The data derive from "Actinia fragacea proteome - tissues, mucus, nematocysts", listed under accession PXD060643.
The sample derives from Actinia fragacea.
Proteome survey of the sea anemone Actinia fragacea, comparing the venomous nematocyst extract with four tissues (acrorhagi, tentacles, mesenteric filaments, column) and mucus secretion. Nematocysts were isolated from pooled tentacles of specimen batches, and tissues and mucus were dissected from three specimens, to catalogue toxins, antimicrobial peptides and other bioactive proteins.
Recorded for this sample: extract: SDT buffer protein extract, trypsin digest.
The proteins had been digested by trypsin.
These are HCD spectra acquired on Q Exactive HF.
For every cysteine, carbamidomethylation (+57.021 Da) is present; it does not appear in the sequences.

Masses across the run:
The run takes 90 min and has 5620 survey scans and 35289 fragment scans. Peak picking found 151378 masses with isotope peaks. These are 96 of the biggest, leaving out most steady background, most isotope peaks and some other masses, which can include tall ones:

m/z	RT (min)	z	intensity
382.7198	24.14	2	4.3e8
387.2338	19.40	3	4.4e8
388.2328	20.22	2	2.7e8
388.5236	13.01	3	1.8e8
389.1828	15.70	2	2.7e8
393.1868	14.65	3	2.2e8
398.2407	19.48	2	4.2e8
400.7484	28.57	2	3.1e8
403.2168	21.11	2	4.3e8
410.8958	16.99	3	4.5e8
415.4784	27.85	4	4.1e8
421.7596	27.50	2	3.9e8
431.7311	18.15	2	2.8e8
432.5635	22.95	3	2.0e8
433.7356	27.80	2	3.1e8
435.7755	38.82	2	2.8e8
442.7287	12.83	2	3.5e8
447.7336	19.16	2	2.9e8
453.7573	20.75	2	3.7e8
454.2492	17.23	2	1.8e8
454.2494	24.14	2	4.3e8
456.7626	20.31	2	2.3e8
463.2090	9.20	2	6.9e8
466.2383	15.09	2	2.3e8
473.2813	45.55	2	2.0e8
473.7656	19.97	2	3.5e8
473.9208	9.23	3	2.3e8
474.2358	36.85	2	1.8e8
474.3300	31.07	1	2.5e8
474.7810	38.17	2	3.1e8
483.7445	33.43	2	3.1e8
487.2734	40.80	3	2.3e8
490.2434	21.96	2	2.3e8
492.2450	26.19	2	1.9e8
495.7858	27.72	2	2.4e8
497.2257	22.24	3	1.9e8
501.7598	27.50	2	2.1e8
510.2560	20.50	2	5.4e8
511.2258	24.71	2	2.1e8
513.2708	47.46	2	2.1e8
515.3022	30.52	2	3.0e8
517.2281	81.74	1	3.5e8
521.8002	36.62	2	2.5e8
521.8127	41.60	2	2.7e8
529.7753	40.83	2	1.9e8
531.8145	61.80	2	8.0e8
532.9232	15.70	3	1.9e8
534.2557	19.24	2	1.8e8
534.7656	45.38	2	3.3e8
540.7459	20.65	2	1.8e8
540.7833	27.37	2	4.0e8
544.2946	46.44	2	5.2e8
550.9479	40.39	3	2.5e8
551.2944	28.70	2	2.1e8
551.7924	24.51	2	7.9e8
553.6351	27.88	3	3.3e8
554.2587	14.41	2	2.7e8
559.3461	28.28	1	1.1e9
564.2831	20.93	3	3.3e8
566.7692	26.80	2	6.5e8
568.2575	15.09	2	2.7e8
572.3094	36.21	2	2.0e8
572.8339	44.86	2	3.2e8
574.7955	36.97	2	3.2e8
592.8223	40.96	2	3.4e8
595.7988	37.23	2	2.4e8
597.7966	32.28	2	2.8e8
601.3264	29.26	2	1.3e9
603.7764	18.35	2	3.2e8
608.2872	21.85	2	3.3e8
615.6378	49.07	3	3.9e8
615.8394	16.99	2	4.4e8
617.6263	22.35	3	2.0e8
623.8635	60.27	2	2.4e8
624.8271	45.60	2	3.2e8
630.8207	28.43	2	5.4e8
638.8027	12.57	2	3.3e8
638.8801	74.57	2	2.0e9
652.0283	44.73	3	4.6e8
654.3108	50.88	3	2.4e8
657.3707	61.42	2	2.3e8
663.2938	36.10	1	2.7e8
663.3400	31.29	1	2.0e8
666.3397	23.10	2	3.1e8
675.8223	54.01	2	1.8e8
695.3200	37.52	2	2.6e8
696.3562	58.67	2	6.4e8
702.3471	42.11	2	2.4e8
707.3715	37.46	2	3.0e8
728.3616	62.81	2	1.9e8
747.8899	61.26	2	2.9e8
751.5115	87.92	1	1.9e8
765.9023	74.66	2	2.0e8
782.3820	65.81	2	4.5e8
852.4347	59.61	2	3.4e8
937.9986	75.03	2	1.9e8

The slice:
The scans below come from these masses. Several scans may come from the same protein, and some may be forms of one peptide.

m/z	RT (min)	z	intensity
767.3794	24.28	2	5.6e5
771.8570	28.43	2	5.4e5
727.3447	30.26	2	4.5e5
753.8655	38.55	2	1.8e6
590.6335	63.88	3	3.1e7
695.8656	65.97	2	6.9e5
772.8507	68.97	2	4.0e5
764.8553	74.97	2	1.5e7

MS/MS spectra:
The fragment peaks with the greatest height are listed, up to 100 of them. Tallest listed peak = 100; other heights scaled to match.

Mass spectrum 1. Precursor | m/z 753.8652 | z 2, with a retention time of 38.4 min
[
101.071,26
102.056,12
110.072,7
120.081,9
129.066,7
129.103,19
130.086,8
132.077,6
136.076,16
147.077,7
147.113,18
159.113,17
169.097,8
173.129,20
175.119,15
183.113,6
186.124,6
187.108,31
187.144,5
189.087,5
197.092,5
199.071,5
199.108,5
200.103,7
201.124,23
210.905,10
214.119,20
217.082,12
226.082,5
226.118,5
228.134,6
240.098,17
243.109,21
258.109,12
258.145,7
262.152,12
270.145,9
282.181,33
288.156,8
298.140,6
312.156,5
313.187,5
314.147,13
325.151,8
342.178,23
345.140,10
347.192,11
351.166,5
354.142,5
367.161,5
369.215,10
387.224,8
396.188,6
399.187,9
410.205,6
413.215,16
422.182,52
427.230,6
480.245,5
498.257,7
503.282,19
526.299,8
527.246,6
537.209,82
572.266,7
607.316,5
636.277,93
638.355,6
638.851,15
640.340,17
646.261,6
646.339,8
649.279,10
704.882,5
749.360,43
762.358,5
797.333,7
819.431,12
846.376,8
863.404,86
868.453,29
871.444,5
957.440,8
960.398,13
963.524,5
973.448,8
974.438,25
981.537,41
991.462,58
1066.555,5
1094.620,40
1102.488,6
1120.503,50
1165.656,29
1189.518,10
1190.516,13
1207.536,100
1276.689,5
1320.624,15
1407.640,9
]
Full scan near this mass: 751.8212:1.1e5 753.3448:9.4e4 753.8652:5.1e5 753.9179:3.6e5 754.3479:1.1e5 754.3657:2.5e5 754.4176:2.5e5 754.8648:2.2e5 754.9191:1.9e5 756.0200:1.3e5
Proposed sequence: VSLSEQNLVDCSR
Reliability: 99%
Alternative assignments: none close
Source protein: a variant or close relative of Cathepsin L1-like (LOC116305713, A0A6P8J027, Actinia tenebrosa)
What each peak is: 101.071 [immonium Q]; 102.056 [immonium E]; 159.113 [a2]; 169.097 [b2-18]; 173.129 [internal-SL-28]; 175.119 [y1]; 183.113 [internal-SL-18]; 187.108 [b2]; 189.087 [internal-SE-28]; 199.071 [internal-SE-18]; 201.124 [internal-SL]; 217.082 [internal-SE]; 228.134 [internal-NL]; 240.098 [internal-EQ-18]; 243.109 [internal-QN]; 258.109 [internal-EQ]; 262.152 [y2]; 270.145 [internal-SLS-18]; 282.181 [b3-18]; 288.156 [internal-SLS]; 345.140 [internal-SEQ]; 369.215 [b4-18]; 387.224 [b4]; 422.182 [y3]; 498.257 [b5-18]; 537.209 [y4]; 636.277 [y5]; 749.360 [y6]; 846.376 [y7-17]; 863.404 [y7]; 871.444 [b8]; 973.448 [y8-18]; 974.438 [y8-17]; 991.462 [y8]; 1102.488 [y9-18]; 1120.503 [y9]; 1189.518 [y10-18]; 1190.516 [y10-17]; 1207.536 [y10]; 1320.624 [y11]; 1407.640 [y12]

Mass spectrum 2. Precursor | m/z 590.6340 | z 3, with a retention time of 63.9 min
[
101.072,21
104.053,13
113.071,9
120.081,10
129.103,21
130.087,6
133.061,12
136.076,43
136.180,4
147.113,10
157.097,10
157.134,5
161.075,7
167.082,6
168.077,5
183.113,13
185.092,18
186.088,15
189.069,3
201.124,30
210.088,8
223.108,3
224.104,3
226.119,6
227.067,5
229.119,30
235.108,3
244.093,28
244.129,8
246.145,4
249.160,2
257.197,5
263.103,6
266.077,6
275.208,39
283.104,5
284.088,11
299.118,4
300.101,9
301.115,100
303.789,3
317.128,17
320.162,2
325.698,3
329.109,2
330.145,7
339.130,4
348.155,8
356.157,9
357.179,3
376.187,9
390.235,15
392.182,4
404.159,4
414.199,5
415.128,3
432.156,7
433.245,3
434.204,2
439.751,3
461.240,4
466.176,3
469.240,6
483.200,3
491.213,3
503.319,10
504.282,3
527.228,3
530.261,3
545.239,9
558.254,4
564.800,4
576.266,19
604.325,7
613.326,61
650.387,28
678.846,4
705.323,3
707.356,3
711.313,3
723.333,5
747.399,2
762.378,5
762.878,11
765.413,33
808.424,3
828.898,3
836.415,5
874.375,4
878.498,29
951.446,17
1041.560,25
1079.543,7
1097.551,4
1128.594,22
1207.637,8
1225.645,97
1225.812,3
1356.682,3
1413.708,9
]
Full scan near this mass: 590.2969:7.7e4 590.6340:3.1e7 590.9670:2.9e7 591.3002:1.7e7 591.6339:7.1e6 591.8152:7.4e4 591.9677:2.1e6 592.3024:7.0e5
Proposed sequence: IDQGMPSYLDFLDKK
Reliability: 99%
Alternative assignments: none close
Source protein: Protein CutA homolog (LOC116297729, A0A6P8I2X6, Actinia tenebrosa)
What each peak is: 101.072 [immonium Q]; 104.053 [immonium M]; 120.081 [immonium F]; 129.103 [y1-18]; 130.087 [y1-17]; 136.076 [immonium Y]; 147.113 [y1]; 157.097 [internal-PS-28]; 161.075 [internal-GM-28]; 167.082 [internal-PS-18]; 185.092 [internal-PS]; 186.088 [internal-QG]; 189.069 [internal-GM]; 201.124 [a2]; 229.119 [b2]; 235.108 [internal-DF-28]; 244.093 [internal-DQ]; 244.129 [internal-DK]; 257.197 [y2-18]; 263.103 [internal-DF]; 275.208 [y2]; 301.115 [internal-DQG]; 317.128 [internal-QGM]; 325.698 [y5^2]; 330.145 [internal-PSY-18]; 348.155 [internal-PSY]; 357.179 [b3]; 376.187 [internal-LDF]; 390.235 [y3]; 392.182 [internal-YLD]; 414.199 [b4]; 432.156 [internal-DQGM]; 439.751 [y7^2]; 461.240 [internal-PSYL]; 491.213 [internal-DFLD]; 503.319 [y4]; 504.282 [internal-FLDK]; 527.228 [b5-18]; 545.239 [b5]; 564.800 [y9^2]; 576.266 [internal-PSYLD]; 604.325 [y10-18^2]; 613.326 [y10^2]; 650.387 [y5]; 678.846 [y11^2]; 707.356 [y12^2]; 711.313 [b7-18]; 723.333 [internal-PSYLDF]; 747.399 [y6-18]; 762.378 [y13-18^2]; 762.878 [y13-17^2]; 765.413 [y6]; 828.898 [y14^2]; 874.375 [b8-18]; 878.498 [y7]; 1041.560 [y8]; 1128.594 [y9]; 1207.637 [y10-18]; 1225.645 [y10]; 1356.682 [y11]; 1413.708 [y12]

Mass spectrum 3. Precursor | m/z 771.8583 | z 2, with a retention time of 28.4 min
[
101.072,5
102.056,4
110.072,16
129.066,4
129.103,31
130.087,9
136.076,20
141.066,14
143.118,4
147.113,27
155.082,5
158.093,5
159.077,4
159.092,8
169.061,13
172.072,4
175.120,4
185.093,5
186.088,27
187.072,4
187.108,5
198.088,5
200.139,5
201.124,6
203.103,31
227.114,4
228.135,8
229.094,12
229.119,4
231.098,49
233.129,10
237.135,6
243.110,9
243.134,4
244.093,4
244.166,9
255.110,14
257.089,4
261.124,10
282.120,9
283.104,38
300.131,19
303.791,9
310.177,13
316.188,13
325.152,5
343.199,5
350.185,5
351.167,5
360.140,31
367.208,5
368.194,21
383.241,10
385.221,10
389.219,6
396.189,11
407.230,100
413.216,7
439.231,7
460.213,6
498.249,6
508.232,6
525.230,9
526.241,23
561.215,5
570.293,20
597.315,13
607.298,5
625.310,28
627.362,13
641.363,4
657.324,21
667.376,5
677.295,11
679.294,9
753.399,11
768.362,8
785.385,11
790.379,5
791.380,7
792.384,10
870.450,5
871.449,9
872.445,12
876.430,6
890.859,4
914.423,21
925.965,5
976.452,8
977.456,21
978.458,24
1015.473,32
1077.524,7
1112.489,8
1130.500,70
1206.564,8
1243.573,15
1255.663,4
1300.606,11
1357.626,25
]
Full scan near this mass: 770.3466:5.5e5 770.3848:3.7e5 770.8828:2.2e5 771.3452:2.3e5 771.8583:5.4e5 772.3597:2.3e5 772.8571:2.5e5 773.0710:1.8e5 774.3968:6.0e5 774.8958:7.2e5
Proposed sequence: ANGGIDTEQSYPYK
Reliability: 99%
Alternative assignments: none close
Source protein: a variant or close relative of Cathepsin L1-like (LOC116305713, A0A6P8J027, Actinia tenebrosa)
What each peak is: 101.072 [immonium Q]; 102.056 [immonium E]; 129.103 [y1-18]; 130.087 [y1-17]; 136.076 [immonium Y]; 147.113 [y1]; 158.093 [a2]; 169.061 [b2-17]; 172.072 [internal-NG]; 186.088 [b2]; 201.124 [internal-ID-28]; 203.103 [internal-TE-28]; 228.135 [internal-GGI]; 229.094 [internal-NGG]; 229.119 [internal-ID]; 231.098 [internal-TE]; 233.129 [internal-YP-28]; 243.110 [b3]; 261.124 [internal-YP]; 282.120 [b4-18]; 283.104 [b4-17]; 300.131 [b4]; 310.177 [y2]; 385.221 [a5]; 389.219 [y3-18]; 396.189 [b5-17]; 407.230 [y3]; 413.216 [b5]; 570.293 [y4]; 657.324 [y5]; 768.362 [y6-17]; 785.385 [y6]; 914.423 [y7]; 1015.473 [y8]; 1112.489 [y9-18]; 1130.500 [y9]; 1243.573 [y10]; 1300.606 [y11]; 1357.626 [y12]

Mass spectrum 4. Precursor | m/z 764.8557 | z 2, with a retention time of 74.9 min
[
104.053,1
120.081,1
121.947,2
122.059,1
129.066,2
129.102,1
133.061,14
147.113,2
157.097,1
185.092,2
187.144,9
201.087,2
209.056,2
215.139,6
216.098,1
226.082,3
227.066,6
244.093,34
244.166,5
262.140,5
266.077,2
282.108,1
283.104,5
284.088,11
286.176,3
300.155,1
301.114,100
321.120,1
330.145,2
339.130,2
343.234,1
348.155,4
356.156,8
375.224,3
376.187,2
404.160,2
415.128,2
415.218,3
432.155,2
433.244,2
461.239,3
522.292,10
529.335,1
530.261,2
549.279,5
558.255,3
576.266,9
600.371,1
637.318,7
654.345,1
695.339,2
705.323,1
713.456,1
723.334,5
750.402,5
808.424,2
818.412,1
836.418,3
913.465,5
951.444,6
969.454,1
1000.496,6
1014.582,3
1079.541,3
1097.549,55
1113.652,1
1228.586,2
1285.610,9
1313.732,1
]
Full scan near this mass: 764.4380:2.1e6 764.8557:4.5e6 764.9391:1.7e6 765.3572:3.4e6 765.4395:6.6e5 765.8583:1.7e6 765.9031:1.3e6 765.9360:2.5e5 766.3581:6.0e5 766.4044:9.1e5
Against scan 2, this peptide measures about 241.18 Da lighter. The peaks in common include scan 2's y1. Moved by the same mass: that scan's y4 to 262.140 (y2 here), y7 to 637.318 (y5 here).
Proposed sequence: DQGMPSYLDFLDK
Reliability: 99%
Alternative assignments: none close
Source protein: Protein CutA homolog (LOC116297729, A0A6P8I2X6, Actinia tenebrosa)
What each peak is: 104.053 [immonium M]; 120.081 [immonium F]; 129.102 [y1-18]; 147.113 [y1]; 157.097 [internal-PS-28]; 185.092 [internal-PS]; 216.098 [a2]; 226.082 [b2-18]; 227.066 [b2-17]; 244.093 [b2]; 262.140 [y2]; 283.104 [b3-18]; 284.088 [b3-17]; 301.114 [b3]; 330.145 [internal-PSY-18]; 348.155 [internal-PSY]; 375.224 [y3]; 376.187 [internal-LDF]; 404.160 [a4]; 415.128 [b4-17]; 432.155 [b4]; 461.239 [internal-PSYL]; 522.292 [y4]; 549.279 [y9^2]; 576.266 [internal-PSYLD]; 637.318 [y5]; 723.334 [internal-PSYLDF]; 750.402 [y6]; 913.465 [y7]; 1000.496 [y8]; 1079.541 [y9-18]; 1097.549 [y9]; 1228.586 [y10]; 1285.610 [y11]

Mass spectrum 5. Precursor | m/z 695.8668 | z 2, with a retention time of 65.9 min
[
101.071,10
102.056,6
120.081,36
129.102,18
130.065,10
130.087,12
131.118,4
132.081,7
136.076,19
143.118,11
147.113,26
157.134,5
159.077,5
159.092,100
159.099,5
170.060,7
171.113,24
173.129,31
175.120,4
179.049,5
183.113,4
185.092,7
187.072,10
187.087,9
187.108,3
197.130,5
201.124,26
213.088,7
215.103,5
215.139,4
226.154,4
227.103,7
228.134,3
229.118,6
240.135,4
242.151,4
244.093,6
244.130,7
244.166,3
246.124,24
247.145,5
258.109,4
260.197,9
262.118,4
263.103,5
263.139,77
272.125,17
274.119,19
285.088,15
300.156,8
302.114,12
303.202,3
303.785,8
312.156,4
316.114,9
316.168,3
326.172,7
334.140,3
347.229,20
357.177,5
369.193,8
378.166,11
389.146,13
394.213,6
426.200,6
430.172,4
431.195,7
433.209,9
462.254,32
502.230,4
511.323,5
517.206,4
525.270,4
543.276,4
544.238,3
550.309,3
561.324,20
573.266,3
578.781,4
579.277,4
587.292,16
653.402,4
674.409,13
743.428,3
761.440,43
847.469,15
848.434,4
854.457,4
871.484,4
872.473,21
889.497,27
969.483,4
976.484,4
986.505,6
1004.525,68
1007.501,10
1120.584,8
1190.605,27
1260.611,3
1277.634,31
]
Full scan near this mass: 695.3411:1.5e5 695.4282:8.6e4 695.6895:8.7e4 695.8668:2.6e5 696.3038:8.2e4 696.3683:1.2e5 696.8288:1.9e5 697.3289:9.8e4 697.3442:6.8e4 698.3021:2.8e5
Proposed sequence: ISWDQSLVDSLK
Reliability: 99%
Alternative assignments: none close
Source protein: MAR-binding filament-like protein 1 (LOC116293354, A0A6P8HLK6, Actinia tenebrosa)
What each peak is: 101.071 [immonium Q]; 129.102 [y1-18]; 130.087 [y1-17]; 147.113 [y1]; 159.092 [immonium W]; 173.129 [a2]; 183.113 [b2-18]; 187.108 [internal-VD-28]; 201.124 [b2]; 215.103 [internal-VD]; 244.093 [internal-DQ]; 246.124 [internal-SW-28]; 260.197 [y2]; 274.119 [internal-SW]; 302.114 [internal-WD]; 347.229 [y3]; 369.193 [b3-18]; 389.146 [internal-SWD]; 430.172 [internal-WDQ]; 462.254 [y4]; 502.230 [b4]; 517.206 [internal-SWDQ]; 561.324 [y5]; 587.292 [y10-17^2]; 674.409 [y6]; 743.428 [y7-18]; 761.440 [y7]; 871.484 [y8-18]; 872.473 [y8-17]; 889.497 [y8]; 1004.525 [y9]; 1190.605 [y10]; 1260.611 [y11-17]; 1277.634 [y11]

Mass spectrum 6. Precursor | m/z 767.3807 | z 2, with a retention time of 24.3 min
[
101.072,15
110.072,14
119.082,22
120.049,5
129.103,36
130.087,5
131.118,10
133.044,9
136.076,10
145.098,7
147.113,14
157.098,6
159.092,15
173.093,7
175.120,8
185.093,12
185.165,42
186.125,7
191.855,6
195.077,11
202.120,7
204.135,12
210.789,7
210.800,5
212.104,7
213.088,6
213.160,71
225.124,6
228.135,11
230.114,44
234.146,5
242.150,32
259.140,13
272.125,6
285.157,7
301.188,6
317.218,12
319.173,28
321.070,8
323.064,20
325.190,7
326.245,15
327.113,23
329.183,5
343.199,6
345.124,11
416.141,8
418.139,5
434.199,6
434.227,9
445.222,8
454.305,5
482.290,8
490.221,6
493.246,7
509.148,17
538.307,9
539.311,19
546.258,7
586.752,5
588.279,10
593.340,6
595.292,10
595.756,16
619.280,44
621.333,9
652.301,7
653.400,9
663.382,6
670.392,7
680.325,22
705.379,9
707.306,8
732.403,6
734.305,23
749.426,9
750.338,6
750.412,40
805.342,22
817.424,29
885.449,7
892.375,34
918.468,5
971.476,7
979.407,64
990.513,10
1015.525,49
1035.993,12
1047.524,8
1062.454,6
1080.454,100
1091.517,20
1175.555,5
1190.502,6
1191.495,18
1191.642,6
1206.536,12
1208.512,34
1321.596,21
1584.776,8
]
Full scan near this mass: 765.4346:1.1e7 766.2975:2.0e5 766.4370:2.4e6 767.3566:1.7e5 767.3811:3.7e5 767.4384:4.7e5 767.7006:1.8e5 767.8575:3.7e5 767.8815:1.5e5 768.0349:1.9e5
Proposed sequence: VLLQTSSADGQDGSR
Reliability: 99%
Alternative assignments: none close
Source protein: MAR-binding filament-like protein 1 (LOC116293354, A0A6P8HLK6, Actinia tenebrosa)
What each peak is: 101.072 [immonium Q]; 175.120 [y1]; 185.165 [a2]; 213.160 [b2]; 319.173 [y3]; 325.190 [internal-LQT-18]; 326.245 [b3]; 343.199 [internal-LQT]; 416.141 [internal-DGQD]; 434.199 [y4]; 454.305 [b4]; 595.756 [y12-18^2]; 619.280 [y6]; 652.301 [y13-18^2]; 734.305 [y7]; 805.342 [y8]; 892.375 [y9]; 979.407 [y10]; 1062.454 [y11-18]; 1080.454 [y11]; 1190.502 [y12-18]; 1191.495 [y12-17]; 1208.512 [y12]; 1321.596 [y13]
Likely co-fragmented peptide: TAGVDPSTVSCPSKE/2 at m/z 767.86, with 173.093 [b2]; 230.114 [b3]; 329.183 [b4]; 707.306 [y6]; 1206.536 [y11]

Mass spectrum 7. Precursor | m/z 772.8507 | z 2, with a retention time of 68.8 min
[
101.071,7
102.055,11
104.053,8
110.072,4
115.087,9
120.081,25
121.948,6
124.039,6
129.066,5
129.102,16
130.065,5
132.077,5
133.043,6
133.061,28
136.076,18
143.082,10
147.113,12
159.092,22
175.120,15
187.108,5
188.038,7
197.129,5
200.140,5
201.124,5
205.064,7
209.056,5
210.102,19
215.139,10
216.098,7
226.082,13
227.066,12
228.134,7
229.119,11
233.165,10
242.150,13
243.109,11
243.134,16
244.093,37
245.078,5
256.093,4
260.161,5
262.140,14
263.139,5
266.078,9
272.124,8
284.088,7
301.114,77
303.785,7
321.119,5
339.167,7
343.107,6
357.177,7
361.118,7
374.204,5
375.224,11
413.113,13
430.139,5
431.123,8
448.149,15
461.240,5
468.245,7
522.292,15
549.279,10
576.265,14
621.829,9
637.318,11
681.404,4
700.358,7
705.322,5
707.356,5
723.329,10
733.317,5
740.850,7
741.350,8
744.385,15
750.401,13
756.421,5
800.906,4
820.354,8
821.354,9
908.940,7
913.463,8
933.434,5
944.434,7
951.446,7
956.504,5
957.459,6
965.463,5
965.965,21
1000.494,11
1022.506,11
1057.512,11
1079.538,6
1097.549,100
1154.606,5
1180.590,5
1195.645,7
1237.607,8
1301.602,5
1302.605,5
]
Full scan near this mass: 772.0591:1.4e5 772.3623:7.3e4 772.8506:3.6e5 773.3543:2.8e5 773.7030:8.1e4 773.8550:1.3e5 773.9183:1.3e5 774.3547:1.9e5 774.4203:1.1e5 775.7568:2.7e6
Compared with scan 4, the neutral mass is about 15.99 Da heavier. Shared peaks include scan 4's y3, y4, y5, y6, y7, y8, y9 and y9^2. Shifted by that mass: scan 4's b4 to 448.149, y11 to 1301.602.
Proposed sequence: DQGM(ox)PSYLDFLDK
Reliability: 99%
Alternative assignments: none close
Source protein: Protein CutA homolog (LOC116297729, A0A6P8I2X6, Actinia tenebrosa)
What each peak is: 101.071 [immonium Q]; 104.053 [immonium M]; 120.081 [immonium F]; 129.102 [y1-18]; 136.076 [immonium Y]; 147.113 [y1]; 201.124 [internal-LD-28]; 205.064 [internal-GM(ox)]; 216.098 [a2]; 226.082 [b2-18]; 227.066 [b2-17]; 229.119 [internal-LD]; 244.093 [b2]; 262.140 [y2]; 284.088 [b3-17]; 301.114 [b3]; 375.224 [y3]; 430.139 [b4-18]; 431.123 [b4-17]; 448.149 [b4]; 461.240 [internal-PSYL]; 522.292 [y4]; 549.279 [y9^2]; 576.265 [internal-PSYLD]; 637.318 [y5]; 723.329 [internal-PSYLDF]; 740.850 [prec-64^2]; 741.350 [prec-64^2+i]; 750.401 [y6]; 913.463 [y7]; 1000.494 [y8]; 1079.538 [y9-18]; 1097.549 [y9]; 1180.590 [y10-64]; 1237.607 [y11-64]; 1301.602 [y11]; 1302.605 [y11+i]

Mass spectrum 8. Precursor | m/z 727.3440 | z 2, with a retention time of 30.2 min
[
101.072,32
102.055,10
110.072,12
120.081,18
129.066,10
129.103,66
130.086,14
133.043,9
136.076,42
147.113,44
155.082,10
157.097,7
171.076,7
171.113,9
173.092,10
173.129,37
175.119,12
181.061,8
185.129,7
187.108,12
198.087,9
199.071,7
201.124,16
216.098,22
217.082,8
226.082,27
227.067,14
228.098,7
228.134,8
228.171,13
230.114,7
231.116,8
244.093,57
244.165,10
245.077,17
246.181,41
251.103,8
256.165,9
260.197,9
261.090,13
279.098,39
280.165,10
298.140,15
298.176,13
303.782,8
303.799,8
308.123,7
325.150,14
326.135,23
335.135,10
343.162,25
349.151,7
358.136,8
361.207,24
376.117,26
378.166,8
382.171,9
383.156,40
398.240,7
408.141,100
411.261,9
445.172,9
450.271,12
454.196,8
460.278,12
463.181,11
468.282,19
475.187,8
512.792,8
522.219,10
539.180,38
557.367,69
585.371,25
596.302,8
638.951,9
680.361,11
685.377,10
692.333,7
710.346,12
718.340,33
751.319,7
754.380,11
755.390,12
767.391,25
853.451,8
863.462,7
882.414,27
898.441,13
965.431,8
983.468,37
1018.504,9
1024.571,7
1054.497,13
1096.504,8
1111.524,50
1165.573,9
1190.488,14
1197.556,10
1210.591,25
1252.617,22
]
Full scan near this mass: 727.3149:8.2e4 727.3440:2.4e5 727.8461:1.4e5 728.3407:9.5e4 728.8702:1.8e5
Proposed sequence: QDVGATDSGYVDVK
Reliability: 99%
Alternative assignments: none close
Source protein: Cathepsin L1-like (LOC116305713, A0A6P8J027, Actinia tenebrosa)
What each peak is: 101.072 [a1]; 129.103 [y1-18]; 130.086 [y1-17]; 136.076 [immonium Y]; 147.113 [y1]; 216.098 [a2]; 226.082 [b2-18]; 227.067 [b2-17]; 228.134 [internal-VGA]; 228.171 [y2-18]; 230.114 [internal-GAT]; 244.093 [b2]; 246.181 [y2]; 308.123 [internal-SGY]; 325.150 [b3-18]; 326.135 [b3-17]; 343.162 [b3]; 361.207 [y3]; 378.166 [internal-YVD]; 382.171 [b4-18]; 383.156 [b4-17]; 454.196 [b5-17]; 460.278 [y4]; 680.361 [y6]; 718.340 [prec-18^2]; 767.391 [y7]; 882.414 [y8]; 983.468 [y9]; 1054.497 [y10]; 1111.524 [y11]; 1190.488 [b12-18]; 1210.591 [y12]

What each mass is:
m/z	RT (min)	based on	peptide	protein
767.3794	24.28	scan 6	VLLQTSSADGQDGSR	MAR-binding filament-like protein 1 (A0A6P8HLK6)
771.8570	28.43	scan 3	ANGGIDTEQSYPYK	a variant or close relative of Cathepsin L1-like (A0A6P8J027)
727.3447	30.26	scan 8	QDVGATDSGYVDVK	Cathepsin L1-like (A0A6P8J027)
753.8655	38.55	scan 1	VSLSEQNLVDCSR	a variant or close relative of Cathepsin L1-like (A0A6P8J027)
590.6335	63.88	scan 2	IDQGMPSYLDFLDKK	Protein CutA homolog (A0A6P8I2X6)
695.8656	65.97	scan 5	ISWDQSLVDSLK	MAR-binding filament-like protein 1 (A0A6P8HLK6)
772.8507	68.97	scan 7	DQGM(ox)PSYLDFLDK	Protein CutA homolog (A0A6P8I2X6)
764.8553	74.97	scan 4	DQGMPSYLDFLDK	Protein CutA homolog (A0A6P8I2X6)

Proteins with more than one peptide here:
- Scans 1, 3 and 8: 3 peptides of Cathepsin L1-like (LOC116305713, A0A6P8J027, Actinia tenebrosa) or of its close relatives.
- Scans 2, 4 and 7: 2 peptides of Protein CutA homolog (LOC116297729, A0A6P8I2X6, Actinia tenebrosa). These scans cover residues 118-132 of its 139 residues.
- Scans 5 and 6: 2 peptides of MAR-binding filament-like protein 1 (LOC116293354, A0A6P8HLK6, Actinia tenebrosa). These scans cover residues 152-163 and 215-229 of its 271 residues.